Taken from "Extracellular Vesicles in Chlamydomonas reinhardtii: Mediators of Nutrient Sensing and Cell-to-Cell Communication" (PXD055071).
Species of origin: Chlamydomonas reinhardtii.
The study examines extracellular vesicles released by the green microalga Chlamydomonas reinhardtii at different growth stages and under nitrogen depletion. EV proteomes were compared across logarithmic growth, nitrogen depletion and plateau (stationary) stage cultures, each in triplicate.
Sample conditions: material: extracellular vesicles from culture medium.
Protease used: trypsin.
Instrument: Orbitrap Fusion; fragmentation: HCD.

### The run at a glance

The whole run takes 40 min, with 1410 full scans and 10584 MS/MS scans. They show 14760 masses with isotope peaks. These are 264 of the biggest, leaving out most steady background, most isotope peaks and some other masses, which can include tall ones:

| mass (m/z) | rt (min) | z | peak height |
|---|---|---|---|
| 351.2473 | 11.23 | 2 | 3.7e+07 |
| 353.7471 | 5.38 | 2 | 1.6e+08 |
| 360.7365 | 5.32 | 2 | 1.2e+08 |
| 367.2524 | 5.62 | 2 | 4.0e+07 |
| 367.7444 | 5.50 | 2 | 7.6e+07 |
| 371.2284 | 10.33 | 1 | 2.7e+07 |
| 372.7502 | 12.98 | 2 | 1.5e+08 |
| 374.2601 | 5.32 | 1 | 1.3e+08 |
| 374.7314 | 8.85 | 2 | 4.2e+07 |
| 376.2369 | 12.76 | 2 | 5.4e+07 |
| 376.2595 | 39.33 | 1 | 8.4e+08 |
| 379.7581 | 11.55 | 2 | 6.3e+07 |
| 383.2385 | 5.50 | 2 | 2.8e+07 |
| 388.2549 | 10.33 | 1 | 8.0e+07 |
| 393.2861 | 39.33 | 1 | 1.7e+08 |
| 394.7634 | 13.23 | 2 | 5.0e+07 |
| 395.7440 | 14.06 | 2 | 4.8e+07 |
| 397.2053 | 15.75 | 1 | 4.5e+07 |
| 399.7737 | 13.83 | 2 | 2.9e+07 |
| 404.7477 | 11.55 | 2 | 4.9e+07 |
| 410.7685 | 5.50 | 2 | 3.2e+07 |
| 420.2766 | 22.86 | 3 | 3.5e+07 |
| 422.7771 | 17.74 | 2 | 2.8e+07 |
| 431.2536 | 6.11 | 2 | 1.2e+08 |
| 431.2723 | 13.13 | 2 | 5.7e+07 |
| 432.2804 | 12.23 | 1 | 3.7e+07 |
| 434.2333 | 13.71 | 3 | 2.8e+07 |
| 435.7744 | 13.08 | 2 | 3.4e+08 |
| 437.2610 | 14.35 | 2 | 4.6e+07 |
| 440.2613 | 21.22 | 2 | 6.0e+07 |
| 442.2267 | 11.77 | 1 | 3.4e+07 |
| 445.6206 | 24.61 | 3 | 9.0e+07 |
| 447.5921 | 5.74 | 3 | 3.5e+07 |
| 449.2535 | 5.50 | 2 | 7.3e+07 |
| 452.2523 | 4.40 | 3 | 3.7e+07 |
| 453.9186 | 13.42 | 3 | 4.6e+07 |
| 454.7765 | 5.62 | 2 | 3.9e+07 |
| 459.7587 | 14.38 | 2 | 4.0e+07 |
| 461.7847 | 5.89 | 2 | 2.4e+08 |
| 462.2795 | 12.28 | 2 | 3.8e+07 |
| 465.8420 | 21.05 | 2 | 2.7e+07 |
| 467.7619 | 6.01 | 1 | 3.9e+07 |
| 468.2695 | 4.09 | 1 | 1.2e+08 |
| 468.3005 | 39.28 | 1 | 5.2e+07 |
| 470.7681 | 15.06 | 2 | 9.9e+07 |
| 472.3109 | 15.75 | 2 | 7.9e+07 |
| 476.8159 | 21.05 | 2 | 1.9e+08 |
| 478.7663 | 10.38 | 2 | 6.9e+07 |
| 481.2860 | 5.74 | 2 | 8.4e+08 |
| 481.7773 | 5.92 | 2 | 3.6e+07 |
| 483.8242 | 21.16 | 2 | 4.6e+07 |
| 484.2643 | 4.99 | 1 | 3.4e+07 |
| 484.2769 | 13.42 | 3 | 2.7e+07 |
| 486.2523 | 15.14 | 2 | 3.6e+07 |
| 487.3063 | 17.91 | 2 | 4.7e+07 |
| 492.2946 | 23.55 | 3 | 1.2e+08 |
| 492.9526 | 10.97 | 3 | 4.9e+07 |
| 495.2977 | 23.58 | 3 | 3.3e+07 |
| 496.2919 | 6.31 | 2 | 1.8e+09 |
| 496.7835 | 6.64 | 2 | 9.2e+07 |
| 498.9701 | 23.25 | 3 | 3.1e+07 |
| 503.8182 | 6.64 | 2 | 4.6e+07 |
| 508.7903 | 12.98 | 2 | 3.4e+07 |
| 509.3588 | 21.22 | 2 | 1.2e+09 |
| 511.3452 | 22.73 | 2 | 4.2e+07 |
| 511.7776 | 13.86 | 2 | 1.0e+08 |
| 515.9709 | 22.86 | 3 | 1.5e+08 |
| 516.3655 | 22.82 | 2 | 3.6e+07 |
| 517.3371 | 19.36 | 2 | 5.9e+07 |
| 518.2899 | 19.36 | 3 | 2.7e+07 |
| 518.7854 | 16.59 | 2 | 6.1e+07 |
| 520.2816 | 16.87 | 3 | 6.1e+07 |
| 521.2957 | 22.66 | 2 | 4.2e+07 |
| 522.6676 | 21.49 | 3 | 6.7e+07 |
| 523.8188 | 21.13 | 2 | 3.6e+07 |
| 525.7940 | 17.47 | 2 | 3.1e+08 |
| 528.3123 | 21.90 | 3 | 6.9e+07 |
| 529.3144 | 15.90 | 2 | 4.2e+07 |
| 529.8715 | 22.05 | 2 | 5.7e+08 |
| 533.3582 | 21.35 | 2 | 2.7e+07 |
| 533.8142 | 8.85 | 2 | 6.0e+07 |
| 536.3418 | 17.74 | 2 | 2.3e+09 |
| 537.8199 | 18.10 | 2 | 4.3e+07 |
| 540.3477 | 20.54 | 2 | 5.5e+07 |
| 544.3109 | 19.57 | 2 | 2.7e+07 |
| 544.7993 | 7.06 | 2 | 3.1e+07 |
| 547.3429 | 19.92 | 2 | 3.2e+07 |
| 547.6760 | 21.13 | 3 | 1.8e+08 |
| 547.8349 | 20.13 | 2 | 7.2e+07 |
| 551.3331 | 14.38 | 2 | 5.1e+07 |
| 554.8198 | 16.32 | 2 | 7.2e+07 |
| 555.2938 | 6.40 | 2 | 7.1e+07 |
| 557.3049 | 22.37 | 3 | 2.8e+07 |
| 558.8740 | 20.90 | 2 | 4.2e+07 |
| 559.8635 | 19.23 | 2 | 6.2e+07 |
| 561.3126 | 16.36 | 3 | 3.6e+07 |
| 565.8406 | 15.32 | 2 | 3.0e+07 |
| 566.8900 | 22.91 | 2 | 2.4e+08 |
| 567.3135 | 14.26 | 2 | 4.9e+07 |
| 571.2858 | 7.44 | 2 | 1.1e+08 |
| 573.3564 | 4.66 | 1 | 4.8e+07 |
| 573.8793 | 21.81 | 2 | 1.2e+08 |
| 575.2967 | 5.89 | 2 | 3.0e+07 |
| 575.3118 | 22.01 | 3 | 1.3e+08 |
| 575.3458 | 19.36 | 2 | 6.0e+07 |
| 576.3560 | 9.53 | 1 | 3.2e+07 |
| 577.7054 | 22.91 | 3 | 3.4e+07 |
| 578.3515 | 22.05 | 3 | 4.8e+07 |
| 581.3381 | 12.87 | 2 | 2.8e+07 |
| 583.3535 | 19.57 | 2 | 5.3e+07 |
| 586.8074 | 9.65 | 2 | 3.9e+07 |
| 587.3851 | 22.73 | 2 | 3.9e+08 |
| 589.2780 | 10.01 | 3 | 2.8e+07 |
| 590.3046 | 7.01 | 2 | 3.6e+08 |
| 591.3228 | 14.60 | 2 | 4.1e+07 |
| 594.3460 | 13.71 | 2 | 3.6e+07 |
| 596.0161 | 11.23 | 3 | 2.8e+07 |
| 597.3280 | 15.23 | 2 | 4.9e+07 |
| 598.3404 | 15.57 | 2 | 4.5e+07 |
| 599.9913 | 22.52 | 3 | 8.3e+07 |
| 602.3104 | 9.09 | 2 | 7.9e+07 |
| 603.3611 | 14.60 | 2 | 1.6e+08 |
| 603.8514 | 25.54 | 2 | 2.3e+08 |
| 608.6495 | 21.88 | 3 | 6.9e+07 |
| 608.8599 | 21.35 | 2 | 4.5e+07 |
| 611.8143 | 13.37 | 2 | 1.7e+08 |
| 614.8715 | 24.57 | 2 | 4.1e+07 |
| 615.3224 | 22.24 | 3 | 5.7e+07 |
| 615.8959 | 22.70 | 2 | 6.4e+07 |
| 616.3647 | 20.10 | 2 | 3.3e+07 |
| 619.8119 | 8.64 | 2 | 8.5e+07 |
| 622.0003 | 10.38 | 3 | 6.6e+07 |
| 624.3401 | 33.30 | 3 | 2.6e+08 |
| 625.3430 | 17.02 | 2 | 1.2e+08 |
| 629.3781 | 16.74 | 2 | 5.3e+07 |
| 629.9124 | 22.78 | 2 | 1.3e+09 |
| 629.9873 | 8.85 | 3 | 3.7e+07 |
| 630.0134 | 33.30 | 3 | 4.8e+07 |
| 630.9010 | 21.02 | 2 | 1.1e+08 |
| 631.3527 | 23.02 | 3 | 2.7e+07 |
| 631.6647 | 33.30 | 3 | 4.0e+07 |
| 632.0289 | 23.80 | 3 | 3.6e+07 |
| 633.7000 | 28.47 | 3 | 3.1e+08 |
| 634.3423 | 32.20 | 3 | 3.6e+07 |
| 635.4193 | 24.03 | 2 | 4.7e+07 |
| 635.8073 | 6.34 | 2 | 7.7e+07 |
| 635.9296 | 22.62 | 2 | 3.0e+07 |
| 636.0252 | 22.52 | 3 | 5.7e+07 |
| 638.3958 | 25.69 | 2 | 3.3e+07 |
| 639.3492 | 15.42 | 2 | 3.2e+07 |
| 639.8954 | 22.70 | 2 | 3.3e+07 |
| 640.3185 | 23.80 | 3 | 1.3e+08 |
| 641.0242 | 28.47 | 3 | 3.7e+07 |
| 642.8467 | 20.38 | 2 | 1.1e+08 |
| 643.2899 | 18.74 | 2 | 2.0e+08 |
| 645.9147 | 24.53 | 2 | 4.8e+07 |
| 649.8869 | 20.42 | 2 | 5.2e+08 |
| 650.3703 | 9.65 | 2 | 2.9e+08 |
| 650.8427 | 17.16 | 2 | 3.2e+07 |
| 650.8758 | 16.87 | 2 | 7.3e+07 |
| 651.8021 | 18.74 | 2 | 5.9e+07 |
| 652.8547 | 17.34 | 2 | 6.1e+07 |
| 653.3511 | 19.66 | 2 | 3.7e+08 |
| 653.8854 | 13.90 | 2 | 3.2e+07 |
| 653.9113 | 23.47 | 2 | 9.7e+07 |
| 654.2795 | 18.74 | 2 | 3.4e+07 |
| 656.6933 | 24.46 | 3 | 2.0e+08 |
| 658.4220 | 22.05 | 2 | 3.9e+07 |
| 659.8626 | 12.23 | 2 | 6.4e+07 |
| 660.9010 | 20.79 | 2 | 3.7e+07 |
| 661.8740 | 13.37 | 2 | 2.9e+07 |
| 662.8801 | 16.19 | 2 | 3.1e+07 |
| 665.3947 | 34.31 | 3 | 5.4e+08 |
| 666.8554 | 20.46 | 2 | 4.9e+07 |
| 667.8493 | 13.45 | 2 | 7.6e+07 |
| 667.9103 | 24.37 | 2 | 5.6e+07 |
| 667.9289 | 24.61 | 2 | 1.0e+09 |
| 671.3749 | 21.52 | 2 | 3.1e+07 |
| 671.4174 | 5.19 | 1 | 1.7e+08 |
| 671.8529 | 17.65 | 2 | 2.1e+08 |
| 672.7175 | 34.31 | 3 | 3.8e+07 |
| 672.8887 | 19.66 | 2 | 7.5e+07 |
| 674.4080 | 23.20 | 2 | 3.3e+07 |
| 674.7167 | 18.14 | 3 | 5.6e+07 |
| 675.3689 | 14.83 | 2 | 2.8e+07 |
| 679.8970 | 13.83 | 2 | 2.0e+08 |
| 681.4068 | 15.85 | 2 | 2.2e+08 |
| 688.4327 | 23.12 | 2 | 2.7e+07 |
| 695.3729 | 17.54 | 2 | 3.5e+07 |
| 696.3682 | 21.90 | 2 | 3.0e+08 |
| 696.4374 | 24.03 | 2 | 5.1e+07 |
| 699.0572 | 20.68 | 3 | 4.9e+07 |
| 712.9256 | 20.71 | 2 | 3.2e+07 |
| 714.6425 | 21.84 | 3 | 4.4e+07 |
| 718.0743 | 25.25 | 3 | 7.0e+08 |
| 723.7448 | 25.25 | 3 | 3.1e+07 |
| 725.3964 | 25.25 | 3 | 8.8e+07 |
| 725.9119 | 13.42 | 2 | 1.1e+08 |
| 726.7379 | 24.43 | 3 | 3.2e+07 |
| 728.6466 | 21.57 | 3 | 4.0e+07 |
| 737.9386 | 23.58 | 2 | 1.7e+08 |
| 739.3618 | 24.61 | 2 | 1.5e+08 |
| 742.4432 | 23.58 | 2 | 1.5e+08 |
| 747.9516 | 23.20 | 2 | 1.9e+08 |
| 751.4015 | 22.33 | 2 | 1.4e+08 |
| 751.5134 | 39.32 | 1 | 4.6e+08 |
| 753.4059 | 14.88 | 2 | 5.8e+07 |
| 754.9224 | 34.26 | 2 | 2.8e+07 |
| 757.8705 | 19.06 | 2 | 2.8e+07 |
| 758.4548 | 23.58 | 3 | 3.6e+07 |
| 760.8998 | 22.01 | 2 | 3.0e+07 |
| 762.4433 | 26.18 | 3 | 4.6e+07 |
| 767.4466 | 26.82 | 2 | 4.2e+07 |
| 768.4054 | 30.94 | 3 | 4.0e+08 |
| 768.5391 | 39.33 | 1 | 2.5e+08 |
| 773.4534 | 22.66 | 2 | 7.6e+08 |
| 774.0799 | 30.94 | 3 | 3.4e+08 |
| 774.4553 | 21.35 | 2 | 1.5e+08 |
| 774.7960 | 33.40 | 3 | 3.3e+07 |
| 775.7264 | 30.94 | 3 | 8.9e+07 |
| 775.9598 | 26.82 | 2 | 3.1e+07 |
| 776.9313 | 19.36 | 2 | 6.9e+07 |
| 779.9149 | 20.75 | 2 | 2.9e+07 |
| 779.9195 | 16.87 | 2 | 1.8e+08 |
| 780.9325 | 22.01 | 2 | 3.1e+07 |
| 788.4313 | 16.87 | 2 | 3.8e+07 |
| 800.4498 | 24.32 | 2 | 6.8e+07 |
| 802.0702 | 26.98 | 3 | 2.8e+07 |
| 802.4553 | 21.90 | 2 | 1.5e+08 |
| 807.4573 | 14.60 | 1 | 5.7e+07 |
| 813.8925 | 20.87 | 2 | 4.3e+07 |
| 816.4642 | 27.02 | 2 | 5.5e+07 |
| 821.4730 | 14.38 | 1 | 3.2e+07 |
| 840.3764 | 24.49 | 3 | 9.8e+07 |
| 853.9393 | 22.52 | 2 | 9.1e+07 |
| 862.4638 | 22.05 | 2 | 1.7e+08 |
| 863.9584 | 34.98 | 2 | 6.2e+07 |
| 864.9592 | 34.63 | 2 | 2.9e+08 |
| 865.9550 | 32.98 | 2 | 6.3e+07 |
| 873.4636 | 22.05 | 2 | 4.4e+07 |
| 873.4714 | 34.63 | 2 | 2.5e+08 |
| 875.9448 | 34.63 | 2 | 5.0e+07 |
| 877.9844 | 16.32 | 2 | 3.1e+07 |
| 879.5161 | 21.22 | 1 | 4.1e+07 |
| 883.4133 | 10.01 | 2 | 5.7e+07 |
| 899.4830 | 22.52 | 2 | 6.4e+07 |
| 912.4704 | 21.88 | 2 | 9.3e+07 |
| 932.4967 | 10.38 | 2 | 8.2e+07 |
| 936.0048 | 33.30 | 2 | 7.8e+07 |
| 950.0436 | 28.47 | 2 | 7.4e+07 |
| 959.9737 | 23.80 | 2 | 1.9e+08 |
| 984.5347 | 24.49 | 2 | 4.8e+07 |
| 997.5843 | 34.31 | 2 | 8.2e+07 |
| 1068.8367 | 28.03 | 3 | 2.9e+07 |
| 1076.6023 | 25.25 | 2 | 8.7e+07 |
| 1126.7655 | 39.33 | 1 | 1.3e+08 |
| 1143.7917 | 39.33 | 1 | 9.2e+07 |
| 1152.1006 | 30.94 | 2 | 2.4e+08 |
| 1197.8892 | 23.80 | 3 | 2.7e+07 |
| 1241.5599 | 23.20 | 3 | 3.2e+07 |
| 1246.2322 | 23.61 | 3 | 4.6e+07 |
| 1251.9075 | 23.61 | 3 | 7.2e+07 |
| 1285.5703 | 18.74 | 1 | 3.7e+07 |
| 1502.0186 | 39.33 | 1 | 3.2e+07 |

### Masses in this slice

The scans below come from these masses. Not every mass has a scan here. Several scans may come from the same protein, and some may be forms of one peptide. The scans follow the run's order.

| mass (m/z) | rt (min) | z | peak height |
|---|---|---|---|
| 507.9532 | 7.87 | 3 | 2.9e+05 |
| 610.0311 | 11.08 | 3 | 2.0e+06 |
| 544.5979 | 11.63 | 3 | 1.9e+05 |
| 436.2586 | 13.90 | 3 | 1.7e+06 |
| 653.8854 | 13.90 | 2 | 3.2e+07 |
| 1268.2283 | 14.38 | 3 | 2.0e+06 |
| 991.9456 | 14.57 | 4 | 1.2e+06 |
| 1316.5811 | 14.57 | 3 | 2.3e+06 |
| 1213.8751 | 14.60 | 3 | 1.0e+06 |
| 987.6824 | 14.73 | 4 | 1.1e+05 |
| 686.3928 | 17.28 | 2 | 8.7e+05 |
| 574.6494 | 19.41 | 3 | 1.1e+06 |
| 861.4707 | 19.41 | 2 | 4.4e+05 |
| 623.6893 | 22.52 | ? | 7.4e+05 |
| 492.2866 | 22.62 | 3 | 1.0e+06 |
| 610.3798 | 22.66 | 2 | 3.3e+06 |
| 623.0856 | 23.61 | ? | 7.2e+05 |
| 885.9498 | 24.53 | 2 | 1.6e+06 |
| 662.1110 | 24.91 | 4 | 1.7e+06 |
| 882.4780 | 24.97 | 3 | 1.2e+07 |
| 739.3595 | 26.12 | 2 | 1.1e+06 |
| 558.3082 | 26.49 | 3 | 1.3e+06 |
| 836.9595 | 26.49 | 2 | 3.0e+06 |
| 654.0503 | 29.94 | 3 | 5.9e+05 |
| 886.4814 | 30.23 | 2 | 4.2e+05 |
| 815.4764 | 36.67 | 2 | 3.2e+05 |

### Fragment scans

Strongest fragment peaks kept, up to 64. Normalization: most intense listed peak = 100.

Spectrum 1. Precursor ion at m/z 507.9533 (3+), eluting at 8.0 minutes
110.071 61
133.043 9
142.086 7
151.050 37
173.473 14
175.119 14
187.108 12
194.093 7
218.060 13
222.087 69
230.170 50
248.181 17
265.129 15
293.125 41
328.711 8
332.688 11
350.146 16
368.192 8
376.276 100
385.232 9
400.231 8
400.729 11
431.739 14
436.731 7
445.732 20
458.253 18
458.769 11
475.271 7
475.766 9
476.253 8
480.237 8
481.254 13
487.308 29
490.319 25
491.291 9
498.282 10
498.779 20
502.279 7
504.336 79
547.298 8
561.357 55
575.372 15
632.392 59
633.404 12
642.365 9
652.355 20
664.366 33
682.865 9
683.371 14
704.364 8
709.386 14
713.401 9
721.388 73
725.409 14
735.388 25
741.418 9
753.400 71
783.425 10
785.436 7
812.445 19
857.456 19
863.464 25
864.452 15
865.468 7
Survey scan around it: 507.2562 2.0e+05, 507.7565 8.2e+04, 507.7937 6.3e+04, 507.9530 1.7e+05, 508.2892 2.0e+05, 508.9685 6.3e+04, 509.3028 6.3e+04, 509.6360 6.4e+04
Assignments: 376.28: y1 | 490.32: y2 | 561.36: y3 | 632.39: y4 | 385.23: y5++ | 652.36: b4 | 753.40: b5 | 445.73: b6++ | 481.25: b7++ | 735.39: b5-H2O | 436.73: b6-H2O++ | 725.41: a5 | 502.28: p-NH3+++ | 110.07: imm. H | 230.17: tag ion
First choice: (+229.16)-GTYTTHAANK(+229.16)
Assignment confidence: 99%
From: alpha-mannosidase (CHLRE_10g437950v5, A0A2K3DAA6)

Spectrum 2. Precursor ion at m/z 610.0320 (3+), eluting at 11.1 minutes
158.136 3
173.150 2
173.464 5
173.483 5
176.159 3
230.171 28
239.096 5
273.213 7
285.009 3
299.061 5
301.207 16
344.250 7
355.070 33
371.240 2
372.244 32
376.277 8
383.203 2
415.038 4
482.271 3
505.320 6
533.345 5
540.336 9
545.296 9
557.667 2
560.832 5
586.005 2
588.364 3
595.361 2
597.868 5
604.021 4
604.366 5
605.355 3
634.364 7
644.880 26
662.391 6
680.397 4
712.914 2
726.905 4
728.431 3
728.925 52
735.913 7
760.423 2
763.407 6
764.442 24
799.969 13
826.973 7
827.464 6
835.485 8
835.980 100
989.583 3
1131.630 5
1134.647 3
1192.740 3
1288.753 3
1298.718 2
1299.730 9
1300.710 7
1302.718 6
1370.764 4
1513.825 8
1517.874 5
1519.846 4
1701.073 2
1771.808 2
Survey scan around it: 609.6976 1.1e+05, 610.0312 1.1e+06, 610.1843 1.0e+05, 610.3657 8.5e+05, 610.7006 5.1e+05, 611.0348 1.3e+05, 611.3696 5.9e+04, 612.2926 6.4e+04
Assignments: 376.28: y1 | 505.32: y2 | 634.36: y3 | 763.41: y4 | 560.83: y5++ | 1288.75: y7 | 644.88: y7++ | 680.40: y8++ | 728.93: y9++ | 764.44: y10++ | 301.21: b1 | 372.24: b2 | 540.34: b4 | 533.35: b7++ | 597.87: b8++ | 662.39: b9++ | 726.91: b10++ | 273.21: a1 | 344.25: a2 | 604.02: p-H2O+++ | 230.17: tag ion
First choice: (+229.16)-AAPAPAK(+229.16)EEEK(+229.16)
Assignment confidence: 99%
From: Uncharacterized protein (CHLRE_11g478800v5, A0A2K3D8I4)

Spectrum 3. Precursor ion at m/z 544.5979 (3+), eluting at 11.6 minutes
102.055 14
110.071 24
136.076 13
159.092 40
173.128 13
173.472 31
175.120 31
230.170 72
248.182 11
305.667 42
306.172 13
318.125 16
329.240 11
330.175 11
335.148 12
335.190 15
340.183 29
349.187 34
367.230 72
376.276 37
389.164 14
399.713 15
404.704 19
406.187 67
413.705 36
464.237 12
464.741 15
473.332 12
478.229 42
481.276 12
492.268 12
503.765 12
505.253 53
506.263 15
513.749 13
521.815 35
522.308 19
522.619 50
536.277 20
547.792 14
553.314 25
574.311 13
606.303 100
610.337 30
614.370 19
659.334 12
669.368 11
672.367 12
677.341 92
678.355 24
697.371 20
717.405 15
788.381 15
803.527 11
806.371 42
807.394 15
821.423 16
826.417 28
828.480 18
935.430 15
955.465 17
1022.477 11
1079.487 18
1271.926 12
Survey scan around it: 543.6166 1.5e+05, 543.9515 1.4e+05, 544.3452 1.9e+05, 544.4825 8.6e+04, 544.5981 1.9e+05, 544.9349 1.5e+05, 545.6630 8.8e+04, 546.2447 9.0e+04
Assignments: 175.12: y1 | 335.15: y2 | 406.19: y3 | 505.25: y4 | 606.30: y5 | 677.34: y6 | 806.37: y7 | 935.43: y8 | 1022.48: y9 | 1079.49: y10 | 367.23: b1 | 553.31: b2 | 610.34: b3 | 305.67: b3++ | 697.37: b4 | 349.19: b4++ | 826.42: b5 | 413.71: b5++ | 955.47: b6 | 478.23: b6++ | 513.75: b7++ | 318.13: y2-NH3 | 389.16: y3-NH3 | 659.33: y6-H2O | 788.38: y7-H2O | 340.18: b4-H2O++ | 404.70: b5-H2O++ | 669.37: a4 | 102.06: imm. E | 110.07: imm. H | 159.09: imm. W | 230.17: tag ion
First choice: (+229.16)-HWGSEEATVAC(+57.02)R
Assignment confidence: 99%
From: SRCR domain-containing protein (CHLRE_04g231222v5, A0A2K3DUZ4)

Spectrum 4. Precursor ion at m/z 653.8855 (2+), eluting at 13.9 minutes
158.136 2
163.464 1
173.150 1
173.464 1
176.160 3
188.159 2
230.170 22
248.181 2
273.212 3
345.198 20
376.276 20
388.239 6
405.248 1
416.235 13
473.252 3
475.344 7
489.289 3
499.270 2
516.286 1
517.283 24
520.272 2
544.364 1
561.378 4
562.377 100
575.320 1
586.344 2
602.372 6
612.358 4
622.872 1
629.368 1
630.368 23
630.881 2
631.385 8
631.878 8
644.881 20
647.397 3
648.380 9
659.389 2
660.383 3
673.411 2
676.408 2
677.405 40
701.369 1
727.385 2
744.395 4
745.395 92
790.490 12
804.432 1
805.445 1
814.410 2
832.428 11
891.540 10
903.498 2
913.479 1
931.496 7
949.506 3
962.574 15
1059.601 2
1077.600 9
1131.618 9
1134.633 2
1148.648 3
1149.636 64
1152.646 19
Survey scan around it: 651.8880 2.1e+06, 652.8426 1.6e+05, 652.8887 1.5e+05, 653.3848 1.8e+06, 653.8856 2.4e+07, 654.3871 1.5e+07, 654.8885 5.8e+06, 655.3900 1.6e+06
Assignments: 376.28: y1 | 475.34: y2 | 562.38: y3 | 677.41: y4 | 790.49: y5 | 891.54: y6 | 962.57: y7 | 345.20: b1 | 416.24: b2 | 517.28: b3 | 630.37: b4 | 745.40: b5 | 832.43: b6 | 931.50: b7 | 544.36: y3-H2O | 659.39: y4-H2O | 660.38: y4-NH3 | 499.27: b3-H2O | 612.36: b4-H2O | 727.39: b5-H2O | 814.41: b6-H2O | 913.48: b7-H2O | 388.24: a2 | 489.29: a3 | 602.37: a4 | 804.43: a6 | 903.50: a7 | 644.88: p-H2O++ | 230.17: tag ion
First choice: (+229.16)-DATLN(+0.98)SVK(+229.16)
Assignment confidence: 99%
From: Uncharacterized protein (CHLRE_10g463370v5, A0A2K3DC16)

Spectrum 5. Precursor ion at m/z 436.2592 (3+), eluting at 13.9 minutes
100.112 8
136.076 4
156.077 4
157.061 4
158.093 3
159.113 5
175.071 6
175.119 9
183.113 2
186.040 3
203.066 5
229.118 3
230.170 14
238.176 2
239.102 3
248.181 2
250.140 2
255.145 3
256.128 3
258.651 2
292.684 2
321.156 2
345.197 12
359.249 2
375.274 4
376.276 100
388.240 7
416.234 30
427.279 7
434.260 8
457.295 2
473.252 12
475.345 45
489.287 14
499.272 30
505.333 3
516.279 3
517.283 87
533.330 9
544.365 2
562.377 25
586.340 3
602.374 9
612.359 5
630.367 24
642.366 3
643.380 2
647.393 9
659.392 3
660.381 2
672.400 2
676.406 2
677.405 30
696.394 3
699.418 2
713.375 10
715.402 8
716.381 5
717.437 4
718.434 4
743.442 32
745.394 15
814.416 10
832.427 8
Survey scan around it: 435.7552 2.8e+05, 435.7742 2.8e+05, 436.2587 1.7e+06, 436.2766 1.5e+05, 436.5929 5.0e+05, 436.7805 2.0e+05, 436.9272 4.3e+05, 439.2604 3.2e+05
Same neutral mass as scan 4, in a different charge state and at about the same time. Shared peaks include that scan's b3, b4, b5, b6, y1, y2, y3 and y4.
Assignments: 376.28: y1 | 475.35: y2 | 238.18: y2++ | 562.38: y3 | 677.41: y4 | 345.20: b1 | 416.23: b2 | 517.28: b3 | 630.37: b4 | 745.39: b5 | 832.43: b6 | 359.25: y1-NH3 | 544.37: y3-H2O | 659.39: y4-H2O | 660.38: y4-NH3 | 499.27: b3-H2O | 612.36: b4-H2O | 814.42: b6-H2O | 388.24: a2 | 489.29: a3 | 602.37: a4 | 175.07: int N(+0.98)S-CO | 203.07: int N(+0.98)S | 229.12: int LN(+0.98) | 230.17: tag ion
First choice: (+229.16)-DATLN(+0.98)SVK(+229.16)
Assignment confidence: 99%
From: Uncharacterized protein (CHLRE_10g463370v5, A0A2K3DC16)

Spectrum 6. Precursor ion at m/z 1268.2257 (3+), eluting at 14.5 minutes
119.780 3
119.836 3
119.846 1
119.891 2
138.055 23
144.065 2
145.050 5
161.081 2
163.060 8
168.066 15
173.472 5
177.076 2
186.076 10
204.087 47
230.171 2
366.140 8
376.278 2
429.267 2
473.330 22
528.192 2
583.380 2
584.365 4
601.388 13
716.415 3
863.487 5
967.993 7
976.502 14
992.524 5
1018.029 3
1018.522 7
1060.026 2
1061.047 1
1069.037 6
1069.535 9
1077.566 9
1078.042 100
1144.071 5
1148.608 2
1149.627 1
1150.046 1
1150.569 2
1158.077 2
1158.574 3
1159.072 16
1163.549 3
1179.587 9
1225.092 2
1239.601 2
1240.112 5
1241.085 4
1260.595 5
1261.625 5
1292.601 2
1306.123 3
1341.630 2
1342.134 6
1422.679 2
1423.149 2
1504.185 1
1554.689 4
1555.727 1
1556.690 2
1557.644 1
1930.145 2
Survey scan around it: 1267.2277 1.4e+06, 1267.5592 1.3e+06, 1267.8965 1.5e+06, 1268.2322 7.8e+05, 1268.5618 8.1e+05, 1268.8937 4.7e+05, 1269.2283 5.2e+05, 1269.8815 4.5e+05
Assignments: 376.28: y1 | 473.33: y2 | 601.39: y3 | 716.42: y4 | 863.49: y5 | 992.52: y6 | 1148.61: y8 | 429.27: b2 | 583.38: y3-H2O | 584.37: y3-NH3 | 138.06: ox HexNAc fragment | 144.07: ox HexNAc fragment | 168.07: ox HexNAc-2H2O | 186.08: ox HexNAc-H2O | 204.09: ox HexNAc | 366.14: ox HexHexNAc | 528.19: ox Hex2HexNAc | 976.50: Y0++ | 1078.04: Y1++ | 1179.59: Y2++ | 1260.60: Y3++ | 1341.63: Y4++ | 230.17: tag ion | 1342.13: Y4++ isotope
First choice: (+229.16)-AQNC(+57.02)TGVEFDQPK(+229.16) with an N-glycan of about 1851 Da, composition not settled
Assignment confidence: 90%
From: Uncharacterized protein (CHLRE_10g463370v5, A0A2K3DC16)

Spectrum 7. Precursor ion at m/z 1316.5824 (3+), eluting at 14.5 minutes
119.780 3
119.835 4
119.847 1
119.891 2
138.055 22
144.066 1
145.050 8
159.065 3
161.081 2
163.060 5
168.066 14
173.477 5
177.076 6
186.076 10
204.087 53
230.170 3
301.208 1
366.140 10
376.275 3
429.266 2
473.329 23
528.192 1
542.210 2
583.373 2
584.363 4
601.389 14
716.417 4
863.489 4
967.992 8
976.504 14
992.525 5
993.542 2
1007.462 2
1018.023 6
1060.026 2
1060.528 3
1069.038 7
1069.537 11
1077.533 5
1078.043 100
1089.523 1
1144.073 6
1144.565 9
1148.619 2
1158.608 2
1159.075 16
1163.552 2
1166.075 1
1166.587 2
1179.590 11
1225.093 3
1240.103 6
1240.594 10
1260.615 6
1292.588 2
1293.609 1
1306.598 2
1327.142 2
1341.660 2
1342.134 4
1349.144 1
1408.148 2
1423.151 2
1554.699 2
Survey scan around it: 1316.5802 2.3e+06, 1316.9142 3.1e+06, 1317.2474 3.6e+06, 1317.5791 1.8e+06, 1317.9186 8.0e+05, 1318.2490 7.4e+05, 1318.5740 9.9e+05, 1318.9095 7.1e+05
Assignments: 376.28: y1 | 473.33: y2 | 601.39: y3 | 716.42: y4 | 863.49: y5 | 992.53: y6 | 1148.62: y8 | 301.21: b1 | 429.27: b2 | 1089.52: b8 | 583.37: y3-H2O | 584.36: y3-NH3 | 138.06: ox HexNAc fragment | 144.07: ox HexNAc fragment | 168.07: ox HexNAc-2H2O | 186.08: ox HexNAc-H2O | 204.09: ox HexNAc | 366.14: ox HexHexNAc | 528.19: ox Hex2HexNAc | 976.50: Y0++ | 1078.04: Y1++ | 1179.59: Y2++ | 1260.62: Y3++ | 230.17: tag ion
First choice: (+229.16)-AQNC(+57.02)TGVEFDQPK(+229.16) with an N-glycan of about 1996 Da, composition not settled
Assignment confidence: 90%
From: Uncharacterized protein (CHLRE_10g463370v5, A0A2K3DC16)

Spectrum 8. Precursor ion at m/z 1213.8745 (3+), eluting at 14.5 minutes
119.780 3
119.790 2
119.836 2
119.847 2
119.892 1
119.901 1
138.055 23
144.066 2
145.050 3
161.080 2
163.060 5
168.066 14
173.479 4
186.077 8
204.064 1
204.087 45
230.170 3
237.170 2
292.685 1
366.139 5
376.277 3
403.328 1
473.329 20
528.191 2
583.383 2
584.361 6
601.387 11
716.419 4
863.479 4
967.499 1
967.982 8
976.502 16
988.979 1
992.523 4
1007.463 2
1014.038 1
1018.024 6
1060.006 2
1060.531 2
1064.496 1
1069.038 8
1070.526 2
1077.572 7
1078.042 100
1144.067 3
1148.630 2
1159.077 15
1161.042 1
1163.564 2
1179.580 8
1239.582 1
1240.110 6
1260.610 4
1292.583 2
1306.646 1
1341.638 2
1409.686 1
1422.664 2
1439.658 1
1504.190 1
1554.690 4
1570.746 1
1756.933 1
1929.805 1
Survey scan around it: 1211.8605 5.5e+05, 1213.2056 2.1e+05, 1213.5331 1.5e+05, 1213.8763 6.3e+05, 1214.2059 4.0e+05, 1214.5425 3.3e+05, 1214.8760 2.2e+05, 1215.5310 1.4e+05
Assignments: 376.28: y1 | 473.33: y2 | 237.17: y2++ | 601.39: y3 | 716.42: y4 | 863.48: y5 | 992.52: y6 | 1148.63: y8 | 1409.69: y10 | 584.36: y3-NH3 | 292.69: y3-NH3++ | 138.06: ox HexNAc fragment | 144.07: ox HexNAc fragment | 168.07: ox HexNAc-2H2O | 186.08: ox HexNAc-H2O | 204.09: ox HexNAc | 366.14: ox HexHexNAc | 528.19: ox Hex2HexNAc | 976.50: Y0++ | 1078.04: Y1++ | 1179.58: Y2++ | 1260.61: Y3++ | 1341.64: Y4++ | 1422.66: Y5++ | 230.17: tag ion
First choice: (+229.16)-AQNC(+57.02)TGVEFDQPK(+229.16) with an N-glycan of about 1687 Da, composition not settled, taking the precursor as the M+1 isotope peak
Assignment confidence: 90%
From: Uncharacterized protein (CHLRE_10g463370v5, A0A2K3DC16)

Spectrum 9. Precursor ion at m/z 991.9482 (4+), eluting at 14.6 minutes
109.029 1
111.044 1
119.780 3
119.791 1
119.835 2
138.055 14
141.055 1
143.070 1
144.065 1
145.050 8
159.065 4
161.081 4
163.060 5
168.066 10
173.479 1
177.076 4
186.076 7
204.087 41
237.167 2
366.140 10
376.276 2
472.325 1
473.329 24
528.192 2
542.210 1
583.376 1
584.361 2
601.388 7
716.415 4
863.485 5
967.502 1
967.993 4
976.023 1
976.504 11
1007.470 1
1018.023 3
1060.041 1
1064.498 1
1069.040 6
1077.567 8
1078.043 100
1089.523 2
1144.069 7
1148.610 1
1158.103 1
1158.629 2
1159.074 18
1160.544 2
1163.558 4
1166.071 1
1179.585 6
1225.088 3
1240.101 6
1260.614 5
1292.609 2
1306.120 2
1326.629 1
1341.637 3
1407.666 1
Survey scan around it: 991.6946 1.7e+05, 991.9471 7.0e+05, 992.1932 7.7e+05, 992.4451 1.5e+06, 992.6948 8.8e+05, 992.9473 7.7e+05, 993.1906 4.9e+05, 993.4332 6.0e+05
Assignments: 376.28: y1 | 473.33: y2 | 237.17: y2++ | 601.39: y3 | 716.42: y4 | 863.49: y5 | 1148.61: y8 | 1089.52: b8 | 583.38: y3-H2O | 584.36: y3-NH3 | 138.06: ox HexNAc fragment | 144.07: ox HexNAc fragment | 168.07: ox HexNAc-2H2O | 186.08: ox HexNAc-H2O | 204.09: ox HexNAc | 366.14: ox HexHexNAc | 528.19: ox Hex2HexNAc | 976.50: Y0++ | 1078.04: Y1++ | 1179.59: Y2++ | 1260.61: Y3++ | 1341.64: Y4++
First choice: (+229.16)-AQNC(+57.02)TGVEFDQPK(+229.16) carrying about 2013 Da of N-glycan of unsettled composition
Assignment confidence: 90%
From: Uncharacterized protein (CHLRE_10g463370v5, A0A2K3DC16)

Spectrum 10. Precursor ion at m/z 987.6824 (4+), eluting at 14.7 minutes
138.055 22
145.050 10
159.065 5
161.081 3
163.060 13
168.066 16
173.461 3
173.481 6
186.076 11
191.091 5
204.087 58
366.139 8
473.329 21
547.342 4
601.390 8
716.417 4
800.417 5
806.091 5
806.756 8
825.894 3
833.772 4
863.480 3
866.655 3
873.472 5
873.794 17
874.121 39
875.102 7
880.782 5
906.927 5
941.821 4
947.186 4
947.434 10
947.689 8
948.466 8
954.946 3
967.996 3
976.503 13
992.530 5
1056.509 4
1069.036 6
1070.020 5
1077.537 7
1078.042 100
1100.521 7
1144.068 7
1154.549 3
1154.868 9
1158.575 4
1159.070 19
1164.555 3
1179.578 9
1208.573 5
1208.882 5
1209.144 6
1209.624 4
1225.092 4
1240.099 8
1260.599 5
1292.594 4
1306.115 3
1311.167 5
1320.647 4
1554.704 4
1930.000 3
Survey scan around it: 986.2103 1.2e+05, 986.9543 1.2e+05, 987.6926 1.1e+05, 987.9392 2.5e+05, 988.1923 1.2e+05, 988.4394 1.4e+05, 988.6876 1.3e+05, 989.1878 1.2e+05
Assignments: 473.33: y2 | 601.39: y3 | 716.42: y4 | 863.48: y5 | 992.53: y6 | 138.06: ox HexNAc fragment | 168.07: ox HexNAc-2H2O | 186.08: ox HexNAc-H2O | 204.09: ox HexNAc | 366.14: ox HexHexNAc | 976.50: Y0++ | 1078.04: Y1++ | 1179.58: Y2++ | 1260.60: Y3++
First choice: (+229.16)-AQNC(+57.02)TGVEFDQPK(+229.16), glycosylated (about 1996 Da of glycan, composition uncertain)
Assignment confidence: 90%
From: Uncharacterized protein (CHLRE_10g463370v5, A0A2K3DC16)

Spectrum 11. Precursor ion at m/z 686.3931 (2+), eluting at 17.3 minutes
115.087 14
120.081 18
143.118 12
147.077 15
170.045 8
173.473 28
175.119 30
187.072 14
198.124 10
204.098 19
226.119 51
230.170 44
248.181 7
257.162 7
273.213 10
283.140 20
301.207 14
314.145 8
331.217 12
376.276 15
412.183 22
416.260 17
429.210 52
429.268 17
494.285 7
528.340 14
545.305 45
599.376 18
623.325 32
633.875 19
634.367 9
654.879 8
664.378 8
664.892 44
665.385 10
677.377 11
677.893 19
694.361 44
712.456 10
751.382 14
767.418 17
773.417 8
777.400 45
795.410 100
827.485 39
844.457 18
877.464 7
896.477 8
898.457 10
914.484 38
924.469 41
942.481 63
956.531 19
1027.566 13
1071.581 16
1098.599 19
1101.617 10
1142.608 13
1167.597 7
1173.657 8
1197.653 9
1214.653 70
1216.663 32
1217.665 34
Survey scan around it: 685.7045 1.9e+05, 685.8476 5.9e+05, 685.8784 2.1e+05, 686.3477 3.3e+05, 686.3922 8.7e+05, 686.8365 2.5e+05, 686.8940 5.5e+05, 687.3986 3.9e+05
Assignments: 175.12: y1 | 416.26: y4 | 545.31: y5 | 773.42: y7 | 844.46: y8 | 1071.58: y10 | 301.21: b1 | 429.27: b2 | 528.34: b3 | 599.38: b4 | 712.46: b5 | 827.49: b6 | 956.53: b7 | 1027.57: b8 | 1098.60: b9 | 1197.65: b10 | 257.16: y2-NH3 | 273.21: a1 | 677.89: p-NH3++ | 230.17: tag ion
First choice: (+229.16)-AQVALDEAAVR
Assignment confidence: 99%
From: Pre-mRNA-splicing factor SPF27 (CHLRE_17g697350v5, A0A2K3CNP4)

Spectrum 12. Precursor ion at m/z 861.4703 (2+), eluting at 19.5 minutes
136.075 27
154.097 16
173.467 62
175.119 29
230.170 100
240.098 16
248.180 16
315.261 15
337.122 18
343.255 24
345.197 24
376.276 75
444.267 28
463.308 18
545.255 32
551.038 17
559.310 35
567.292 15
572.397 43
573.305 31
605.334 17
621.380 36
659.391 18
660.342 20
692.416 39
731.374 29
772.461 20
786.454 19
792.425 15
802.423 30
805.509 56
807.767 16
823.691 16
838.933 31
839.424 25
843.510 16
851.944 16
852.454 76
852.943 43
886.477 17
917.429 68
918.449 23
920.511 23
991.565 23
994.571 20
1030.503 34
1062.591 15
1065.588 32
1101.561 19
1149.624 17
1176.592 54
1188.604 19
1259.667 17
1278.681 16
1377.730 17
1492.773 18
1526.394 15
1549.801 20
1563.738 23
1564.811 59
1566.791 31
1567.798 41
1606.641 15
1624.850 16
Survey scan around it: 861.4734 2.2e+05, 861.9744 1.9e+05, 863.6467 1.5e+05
Assignments: 376.28: y1 | 463.31: y2 | 621.38: y4 | 692.42: y5 | 805.51: y6 | 920.51: y7 | 991.57: y8 | 1062.59: y9 | 1149.62: y10 | 1278.68: y11 | 1377.73: y12 | 345.20: b1 | 444.27: b2 | 573.31: b3 | 660.34: b4 | 731.37: b5 | 802.42: b6 | 917.43: b7 | 1101.56: b9 | 1188.60: b10 | 852.45: p-H2O++ | 852.94: p-NH3++ | 230.17: tag ion
First choice: (+229.16)-DVESAADLASASK(+229.16)
Assignment confidence: 99%
From: Uncharacterized protein (CHLRE_11g481500v5, A0A2K3D8R8)

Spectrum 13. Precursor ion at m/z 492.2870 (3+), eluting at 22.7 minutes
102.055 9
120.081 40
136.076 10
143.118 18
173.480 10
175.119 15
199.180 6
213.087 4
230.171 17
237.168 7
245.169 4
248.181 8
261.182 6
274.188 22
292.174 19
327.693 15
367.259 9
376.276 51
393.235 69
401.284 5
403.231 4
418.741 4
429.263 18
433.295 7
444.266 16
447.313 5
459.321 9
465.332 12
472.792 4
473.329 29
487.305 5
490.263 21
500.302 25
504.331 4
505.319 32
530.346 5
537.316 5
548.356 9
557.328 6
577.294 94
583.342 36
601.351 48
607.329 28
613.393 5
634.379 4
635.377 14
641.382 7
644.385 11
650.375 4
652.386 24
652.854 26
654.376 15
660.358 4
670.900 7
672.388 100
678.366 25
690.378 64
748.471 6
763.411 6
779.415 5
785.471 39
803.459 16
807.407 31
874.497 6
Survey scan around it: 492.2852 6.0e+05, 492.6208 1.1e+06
Assignments: 175.12: y1 | 274.19: y2 | 403.23: y3 | 490.26: y4 | 577.29: y5 | 690.38: y6 | 803.46: y7 | 874.50: y8 | 429.26: b3 | 500.30: b4 | 601.35: b5 | 672.39: b6 | 785.47: b7 | 583.34: b5-H2O | 654.38: b6-H2O | 102.06: imm. E | 230.17: tag ion
First choice: (+229.16)-GAAATALLSSEVR
Assignment confidence: 99%
From: S1 motif domain-containing protein (CHLRE_12g490000v5, A0A2K3D261)

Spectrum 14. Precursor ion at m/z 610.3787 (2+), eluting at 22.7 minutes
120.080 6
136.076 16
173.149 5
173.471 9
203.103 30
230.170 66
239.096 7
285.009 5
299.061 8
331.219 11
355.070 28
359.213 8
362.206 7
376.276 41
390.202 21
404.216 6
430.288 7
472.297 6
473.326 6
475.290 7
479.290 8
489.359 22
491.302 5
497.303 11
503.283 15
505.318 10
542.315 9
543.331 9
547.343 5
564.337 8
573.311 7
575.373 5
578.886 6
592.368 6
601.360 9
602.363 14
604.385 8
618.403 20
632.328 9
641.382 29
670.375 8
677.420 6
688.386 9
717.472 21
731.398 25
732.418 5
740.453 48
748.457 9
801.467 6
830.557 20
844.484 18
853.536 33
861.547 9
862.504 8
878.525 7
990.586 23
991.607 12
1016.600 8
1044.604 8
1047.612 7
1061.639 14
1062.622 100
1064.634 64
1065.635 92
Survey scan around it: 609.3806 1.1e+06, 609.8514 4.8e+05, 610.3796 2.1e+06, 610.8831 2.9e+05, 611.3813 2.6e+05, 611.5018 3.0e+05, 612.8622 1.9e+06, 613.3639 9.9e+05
Assignments: 376.28: y1 | 564.34: y3 | 677.42: y4 | 748.46: y5 | 861.55: y6 | 359.21: b1 | 472.30: b2 | 543.33: b3 | 844.48: b6 | 331.22: a1 | 230.17: tag ion
First choice: (+229.16)-EIALGMK(+229.16)
Assignment confidence: 90%
From: Protein kinase domain-containing protein (CHLRE_13g566450v5, A0A2K3CZC6)

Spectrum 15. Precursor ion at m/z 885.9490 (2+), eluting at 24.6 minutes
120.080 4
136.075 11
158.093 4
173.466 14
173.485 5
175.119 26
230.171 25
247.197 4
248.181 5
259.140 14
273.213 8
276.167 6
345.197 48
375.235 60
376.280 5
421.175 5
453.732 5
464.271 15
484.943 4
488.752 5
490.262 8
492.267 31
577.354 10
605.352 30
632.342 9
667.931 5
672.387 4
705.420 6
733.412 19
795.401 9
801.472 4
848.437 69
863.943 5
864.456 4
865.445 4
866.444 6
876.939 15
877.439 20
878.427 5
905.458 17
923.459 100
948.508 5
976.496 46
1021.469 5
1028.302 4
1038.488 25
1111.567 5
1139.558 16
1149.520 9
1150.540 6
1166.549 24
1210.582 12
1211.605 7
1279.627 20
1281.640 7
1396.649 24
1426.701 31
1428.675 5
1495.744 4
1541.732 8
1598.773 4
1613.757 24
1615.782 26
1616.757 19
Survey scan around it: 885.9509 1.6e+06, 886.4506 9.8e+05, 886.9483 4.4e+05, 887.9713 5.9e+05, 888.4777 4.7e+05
Assignments: 175.12: y1 | 276.17: y2 | 375.24: y3 | 490.26: y4 | 632.34: y6 | 795.40: y7 | 866.44: y8 | 923.46: y9 | 1038.49: y10 | 1166.55: y11 | 1279.63: y12 | 1426.70: y13 | 345.20: b1 | 492.27: b2 | 605.35: b3 | 733.41: b4 | 848.44: b5 | 905.46: b6 | 976.50: b7 | 1139.56: b8 | 1281.64: b10 | 1396.65: b11 | 1495.74: b12 | 158.09: y1-NH3 | 259.14: y2-NH3 | 1021.47: y10-NH3 | 1149.52: y11-NH3 | 464.27: a2 | 577.35: a3 | 1111.57: a8 | 876.94: p-H2O++ | 877.44: p-NH3++ | 421.18: int YAAD | 120.08: imm. F | 136.08: imm. Y | 230.17: tag ion
First choice: (+229.16)-DFLQDGAYAADVTR
Assignment confidence: 99%
From: ShKT domain-containing protein (CHLRE_04g218500v5, A0A2K3DU29)

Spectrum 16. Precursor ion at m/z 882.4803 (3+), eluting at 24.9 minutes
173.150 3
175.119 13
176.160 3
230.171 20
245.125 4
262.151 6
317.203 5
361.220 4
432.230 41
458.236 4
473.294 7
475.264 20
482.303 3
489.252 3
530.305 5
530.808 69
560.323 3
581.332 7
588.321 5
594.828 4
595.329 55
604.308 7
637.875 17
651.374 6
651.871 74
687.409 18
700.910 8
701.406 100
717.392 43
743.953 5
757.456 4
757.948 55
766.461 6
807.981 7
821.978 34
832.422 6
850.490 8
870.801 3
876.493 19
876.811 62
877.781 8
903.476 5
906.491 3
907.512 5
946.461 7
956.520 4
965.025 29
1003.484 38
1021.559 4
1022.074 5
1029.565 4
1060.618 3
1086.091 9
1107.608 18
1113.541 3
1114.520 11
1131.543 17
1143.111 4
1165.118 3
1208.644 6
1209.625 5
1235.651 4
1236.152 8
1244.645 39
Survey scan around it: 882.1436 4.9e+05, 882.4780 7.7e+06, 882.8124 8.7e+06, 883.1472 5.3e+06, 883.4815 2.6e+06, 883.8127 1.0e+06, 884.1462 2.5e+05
Assignments: 175.12: y1 | 262.15: y2 | 361.22: y3 | 475.26: y4 | 604.31: y5 | 717.39: y6 | 832.42: y7 | 946.46: y8 | 1003.48: y9 | 1131.54: y10 | 1029.57: y16++ | 1107.61: y18++ | 1165.12: y19++ | 317.20: b1 | 432.23: b2 | 489.25: b3 | 588.32: b4 | 473.29: b5++ | 530.81: b6++ | 595.33: b7++ | 651.87: b8++ | 701.41: b9++ | 757.95: b10++ | 821.98: b11++ | 850.49: b12++ | 907.51: b13++ | 965.03: b14++ | 1021.56: b15++ | 1086.09: b16++ | 1143.11: b17++ | 1236.15: b19++ | 245.13: y2-NH3 | 458.24: y4-NH3 | 1113.54: y10-H2O | 1114.52: y10-NH3 | 956.52: b14-NH3++ | 560.32: a4 | 876.81: p-NH3+++ | 230.17: tag ion
First choice: (+229.16)-SDGVK(+229.16)DELVLQGNDLENVSR
Assignment confidence: 99%
From: Large ribosomal subunit protein uL6 alpha-beta domain-containing protein (CHLRE_12g494050v5, A8JDP4)

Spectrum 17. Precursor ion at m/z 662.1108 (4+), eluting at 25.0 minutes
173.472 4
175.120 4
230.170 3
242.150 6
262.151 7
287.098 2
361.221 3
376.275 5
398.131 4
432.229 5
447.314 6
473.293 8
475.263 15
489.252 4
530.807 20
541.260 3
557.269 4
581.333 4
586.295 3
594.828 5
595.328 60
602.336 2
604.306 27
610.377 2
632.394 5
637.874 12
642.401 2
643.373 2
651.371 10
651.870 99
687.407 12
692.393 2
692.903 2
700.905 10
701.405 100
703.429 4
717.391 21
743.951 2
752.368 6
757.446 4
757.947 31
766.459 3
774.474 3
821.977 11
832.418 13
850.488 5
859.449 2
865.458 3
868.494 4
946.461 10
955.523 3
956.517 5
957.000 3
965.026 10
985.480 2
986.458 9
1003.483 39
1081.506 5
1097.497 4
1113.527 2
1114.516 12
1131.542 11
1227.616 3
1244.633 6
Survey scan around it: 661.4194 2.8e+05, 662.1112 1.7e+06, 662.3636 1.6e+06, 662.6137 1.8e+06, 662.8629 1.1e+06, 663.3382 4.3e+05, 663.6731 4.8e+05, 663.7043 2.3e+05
Same neutral mass as scan 16, in a different charge state and at about the same time. Recurring here: that scan's y3, y4, y5, y6, y7, y8, y9 and y10.
Assignments: 175.12: y1 | 262.15: y2 | 361.22: y3 | 475.26: y4 | 604.31: y5 | 717.39: y6 | 832.42: y7 | 946.46: y8 | 1003.48: y9 | 1131.54: y10 | 1244.63: y11 | 432.23: b2 | 489.25: b3 | 473.29: b5++ | 530.81: b6++ | 595.33: b7++ | 651.87: b8++ | 701.41: b9++ | 757.95: b10++ | 821.98: b11++ | 850.49: b12++ | 965.03: b14++ | 586.30: y5-H2O | 985.48: y9-H2O | 986.46: y9-NH3 | 1113.53: y10-H2O | 1114.52: y10-NH3 | 557.27: y10-H2O++ | 692.39: b9-H2O++ | 956.52: b14-NH3++ | 242.15: int LQ | 287.10: int GND | 602.34: int K(+229.16)DE | 230.17: tag ion
First choice: (+229.16)-SDGVK(+229.16)DELVLQGNDLENVSR
Assignment confidence: 99%
From: Large ribosomal subunit protein uL6 alpha-beta domain-containing protein (CHLRE_12g494050v5, A8JDP4)

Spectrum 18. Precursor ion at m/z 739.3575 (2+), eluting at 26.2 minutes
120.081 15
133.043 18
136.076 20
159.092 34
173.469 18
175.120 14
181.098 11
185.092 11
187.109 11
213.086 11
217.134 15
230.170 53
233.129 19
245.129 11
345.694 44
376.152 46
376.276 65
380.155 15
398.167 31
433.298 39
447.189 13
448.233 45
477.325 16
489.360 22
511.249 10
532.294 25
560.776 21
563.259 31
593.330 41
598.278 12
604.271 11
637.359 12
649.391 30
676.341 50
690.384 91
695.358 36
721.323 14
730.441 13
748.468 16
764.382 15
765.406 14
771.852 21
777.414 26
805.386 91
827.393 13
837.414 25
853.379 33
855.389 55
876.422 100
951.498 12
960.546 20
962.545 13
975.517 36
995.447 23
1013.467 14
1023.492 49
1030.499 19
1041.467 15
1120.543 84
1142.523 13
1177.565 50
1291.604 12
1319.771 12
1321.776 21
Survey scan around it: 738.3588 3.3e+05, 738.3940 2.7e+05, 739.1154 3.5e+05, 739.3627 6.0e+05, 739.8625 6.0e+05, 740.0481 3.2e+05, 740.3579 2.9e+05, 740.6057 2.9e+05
Assignments: 175.12: y1 | 448.23: y3 | 563.26: y4 | 676.34: y5 | 805.39: y6 | 876.42: y7 | 1023.49: y8 | 1120.54: y9 | 560.78: y9++ | 1177.57: y10 | 1291.60: y11 | 187.11: b2 | 1013.47: b10-NH3 | 120.08: imm. F | 159.09: imm. W
First choice: VSNGPFAEIDSWR
Assignment confidence: 99%
From: Uncharacterized protein (CHLRE_10g463370v5, A0A2K3DC16)

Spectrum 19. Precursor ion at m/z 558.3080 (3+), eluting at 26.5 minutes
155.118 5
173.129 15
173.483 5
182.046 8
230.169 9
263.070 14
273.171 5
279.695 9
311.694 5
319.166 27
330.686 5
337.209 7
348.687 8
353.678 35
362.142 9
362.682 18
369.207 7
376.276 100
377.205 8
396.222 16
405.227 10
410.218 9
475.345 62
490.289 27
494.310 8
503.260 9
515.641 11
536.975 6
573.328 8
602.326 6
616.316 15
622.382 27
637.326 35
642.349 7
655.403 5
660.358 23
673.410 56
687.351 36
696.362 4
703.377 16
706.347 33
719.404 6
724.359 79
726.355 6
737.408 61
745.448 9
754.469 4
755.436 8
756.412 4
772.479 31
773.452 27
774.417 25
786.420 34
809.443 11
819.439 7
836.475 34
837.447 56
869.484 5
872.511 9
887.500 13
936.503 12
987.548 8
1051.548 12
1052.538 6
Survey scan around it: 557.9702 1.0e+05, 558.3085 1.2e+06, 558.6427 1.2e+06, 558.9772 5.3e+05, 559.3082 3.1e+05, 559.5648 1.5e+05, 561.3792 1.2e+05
Assignments: 503.26: y4 | 602.33: y5 | 703.38: y6 | 774.42: y7 | 887.50: y8 | 616.32: b4 | 687.35: b5 | 786.42: b6 | 756.41: y7-H2O | 869.48: y8-H2O | 230.17: tag ion
First choice: (+229.16)-AEADAVLATVQEAR
Assignment confidence: 90%
From: Uncharacterized protein (CHLRE_09g390282v5, A0A2K3DE33)

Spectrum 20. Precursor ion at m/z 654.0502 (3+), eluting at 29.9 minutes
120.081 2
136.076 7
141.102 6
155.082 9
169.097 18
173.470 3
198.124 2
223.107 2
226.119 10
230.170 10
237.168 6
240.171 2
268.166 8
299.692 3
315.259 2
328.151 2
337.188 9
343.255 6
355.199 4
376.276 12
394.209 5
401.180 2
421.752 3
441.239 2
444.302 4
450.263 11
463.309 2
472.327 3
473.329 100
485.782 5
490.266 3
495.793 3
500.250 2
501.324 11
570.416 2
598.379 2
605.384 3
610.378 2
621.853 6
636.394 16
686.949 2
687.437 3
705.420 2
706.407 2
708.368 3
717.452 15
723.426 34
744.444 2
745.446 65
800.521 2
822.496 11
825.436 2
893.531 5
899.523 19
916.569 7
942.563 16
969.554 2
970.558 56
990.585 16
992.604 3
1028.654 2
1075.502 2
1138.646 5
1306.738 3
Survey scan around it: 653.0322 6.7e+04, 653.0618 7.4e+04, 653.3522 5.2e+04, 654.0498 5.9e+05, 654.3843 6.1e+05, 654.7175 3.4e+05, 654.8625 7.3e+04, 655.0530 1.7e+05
Assignments: 376.28: y1 | 473.33: y2 | 237.17: y2++ | 636.39: y3 | 723.43: y4 | 822.50: y5 | 893.53: y6 | 990.59: y7 | 495.79: y7++ | 343.26: b1 | 444.30: b2 | 501.32: b3 | 598.38: b4 | 745.45: b5 | 899.52: b7 | 970.56: b8 | 1138.65: b10 | 705.42: y4-H2O | 1306.74: b12-H2O | 315.26: a1 | 717.45: a5 | 942.56: a8 | 141.10: int AP-CO | 155.08: int GP | 169.10: int AP | 226.12: int PGA | 268.17: int PAV | 355.20: int PAVS | 394.21: int PGAPA | 120.08: imm. F | 136.08: imm. Y | 230.17: tag ion
First choice: (+229.16)-ITGPFPGAPAVSYPK(+229.16)
Assignment confidence: 99%
From: RING-type E3 ubiquitin transferase (CHLRE_03g173900v5, A8IE95)

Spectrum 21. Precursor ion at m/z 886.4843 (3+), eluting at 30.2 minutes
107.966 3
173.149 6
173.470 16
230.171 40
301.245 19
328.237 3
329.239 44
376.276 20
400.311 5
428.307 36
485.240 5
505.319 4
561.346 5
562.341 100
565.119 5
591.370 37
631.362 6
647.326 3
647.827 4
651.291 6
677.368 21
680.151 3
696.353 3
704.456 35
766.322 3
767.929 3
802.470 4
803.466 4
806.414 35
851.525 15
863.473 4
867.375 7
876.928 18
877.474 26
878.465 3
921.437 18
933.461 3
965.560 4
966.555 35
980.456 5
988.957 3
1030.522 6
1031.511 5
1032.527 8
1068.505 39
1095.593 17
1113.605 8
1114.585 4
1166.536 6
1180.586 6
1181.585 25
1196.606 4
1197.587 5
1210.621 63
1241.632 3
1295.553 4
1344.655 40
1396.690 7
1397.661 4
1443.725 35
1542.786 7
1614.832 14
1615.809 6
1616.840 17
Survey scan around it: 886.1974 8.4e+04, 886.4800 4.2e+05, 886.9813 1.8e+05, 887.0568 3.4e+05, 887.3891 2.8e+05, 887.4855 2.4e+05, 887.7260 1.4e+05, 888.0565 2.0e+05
Assignments: none made
First choice: no confident match

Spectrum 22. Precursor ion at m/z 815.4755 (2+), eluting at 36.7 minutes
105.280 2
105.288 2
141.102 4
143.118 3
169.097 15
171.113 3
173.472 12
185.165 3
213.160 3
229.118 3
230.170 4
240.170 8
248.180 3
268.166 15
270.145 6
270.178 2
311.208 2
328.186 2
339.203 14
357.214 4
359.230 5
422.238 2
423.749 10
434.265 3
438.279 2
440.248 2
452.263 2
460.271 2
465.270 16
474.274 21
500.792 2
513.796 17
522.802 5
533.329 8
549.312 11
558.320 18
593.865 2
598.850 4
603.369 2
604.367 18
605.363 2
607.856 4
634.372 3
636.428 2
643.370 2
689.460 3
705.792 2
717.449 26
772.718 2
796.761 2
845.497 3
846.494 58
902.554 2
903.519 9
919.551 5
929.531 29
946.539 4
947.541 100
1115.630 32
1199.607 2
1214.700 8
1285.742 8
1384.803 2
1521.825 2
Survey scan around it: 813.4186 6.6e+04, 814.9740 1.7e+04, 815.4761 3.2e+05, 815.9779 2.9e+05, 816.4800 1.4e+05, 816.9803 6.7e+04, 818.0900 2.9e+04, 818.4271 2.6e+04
Assignments: none made
First choice: no confident match

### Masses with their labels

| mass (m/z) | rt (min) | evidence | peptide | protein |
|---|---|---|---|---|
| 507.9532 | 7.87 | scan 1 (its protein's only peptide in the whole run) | (+229.16)-GTYTTHAANK(+229.16) | alpha-mannosidase (A0A2K3DAA6) (rests on one peptide) |
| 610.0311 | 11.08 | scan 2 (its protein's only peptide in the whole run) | (+229.16)-AAPAPAK(+229.16)EEEK(+229.16) | Uncharacterized protein (A0A2K3D8I4) (rests on one peptide) |
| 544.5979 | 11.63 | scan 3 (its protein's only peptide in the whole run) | (+229.16)-HWGSEEATVAC(+57.02)R | SRCR domain-containing protein (A0A2K3DUZ4) (rests on one peptide) |
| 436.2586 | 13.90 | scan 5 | (+229.16)-DATLN(+0.98)SVK(+229.16) | Uncharacterized protein (A0A2K3DC16) |
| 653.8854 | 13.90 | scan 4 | (+229.16)-DATLN(+0.98)SVK(+229.16) | Uncharacterized protein (A0A2K3DC16) |
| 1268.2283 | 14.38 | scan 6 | (+229.16)-AQNC(+57.02)TGVEFDQPK(+229.16) carrying about 1851 Da of N-glycan of unsettled composition | Uncharacterized protein (A0A2K3DC16) |
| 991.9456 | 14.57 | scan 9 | (+229.16)-AQNC(+57.02)TGVEFDQPK(+229.16) carrying about 2013 Da of N-glycan of unsettled composition | Uncharacterized protein (A0A2K3DC16) |
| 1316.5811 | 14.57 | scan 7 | (+229.16)-AQNC(+57.02)TGVEFDQPK(+229.16) plus an N-glycan near 1996 Da; its composition is open | Uncharacterized protein (A0A2K3DC16) |
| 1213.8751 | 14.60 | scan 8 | (+229.16)-AQNC(+57.02)TGVEFDQPK(+229.16), glycosylated (about 1687 Da of glycan, composition uncertain), taking the precursor as the M+1 isotope peak | Uncharacterized protein (A0A2K3DC16) |
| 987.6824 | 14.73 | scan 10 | (+229.16)-AQNC(+57.02)TGVEFDQPK(+229.16) carrying about 1996 Da of N-glycan of unsettled composition | Uncharacterized protein (A0A2K3DC16) |
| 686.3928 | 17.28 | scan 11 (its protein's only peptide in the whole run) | (+229.16)-AQVALDEAAVR | Pre-mRNA-splicing factor SPF27 (A0A2K3CNP4) (rests on one peptide) |
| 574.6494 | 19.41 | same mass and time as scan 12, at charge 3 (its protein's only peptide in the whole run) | (+229.16)-DVESAADLASASK(+229.16) | Uncharacterized protein (A0A2K3D8R8) (rests on one peptide) |
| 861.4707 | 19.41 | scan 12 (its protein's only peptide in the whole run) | (+229.16)-DVESAADLASASK(+229.16) | Uncharacterized protein (A0A2K3D8R8) (rests on one peptide) |
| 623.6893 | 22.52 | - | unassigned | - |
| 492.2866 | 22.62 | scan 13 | (+229.16)-GAAATALLSSEVR | S1 motif domain-containing protein (A0A2K3D261) |
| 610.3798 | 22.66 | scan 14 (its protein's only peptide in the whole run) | (+229.16)-EIALGMK(+229.16) | Protein kinase domain-containing protein (A0A2K3CZC6) (rests on one peptide) |
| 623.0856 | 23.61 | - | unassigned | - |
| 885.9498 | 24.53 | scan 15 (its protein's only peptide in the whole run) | (+229.16)-DFLQDGAYAADVTR | ShKT domain-containing protein (A0A2K3DU29) (rests on one peptide) |
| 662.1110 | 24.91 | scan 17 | (+229.16)-SDGVK(+229.16)DELVLQGNDLENVSR | Large ribosomal subunit protein uL6 alpha-beta domain-containing protein (A8JDP4) |
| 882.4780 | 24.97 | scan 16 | (+229.16)-SDGVK(+229.16)DELVLQGNDLENVSR | Large ribosomal subunit protein uL6 alpha-beta domain-containing protein (A8JDP4) |
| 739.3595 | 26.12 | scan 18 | VSNGPFAEIDSWR | Uncharacterized protein (A0A2K3DC16) |
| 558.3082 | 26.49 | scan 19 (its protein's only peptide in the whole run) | (+229.16)-AEADAVLATVQEAR | Uncharacterized protein (A0A2K3DE33) (rests on one peptide) |
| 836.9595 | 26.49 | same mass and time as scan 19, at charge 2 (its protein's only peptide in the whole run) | (+229.16)-AEADAVLATVQEAR | Uncharacterized protein (A0A2K3DE33) (rests on one peptide) |
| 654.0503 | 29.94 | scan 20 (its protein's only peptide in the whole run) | (+229.16)-ITGPFPGAPAVSYPK(+229.16) | RING-type E3 ubiquitin transferase (A8IE95) (rests on one peptide) |
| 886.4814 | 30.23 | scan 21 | unassigned | - |
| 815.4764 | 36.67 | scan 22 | unassigned | - |

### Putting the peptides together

- Scans 4, 5, 6, 7, 8, 9, 10 and 18: 3 peptides of Uncharacterized protein (CHLRE_10g463370v5, A0A2K3DC16). These scans cover residues 69-76, 165-177 and 184-196 of its 380 residues.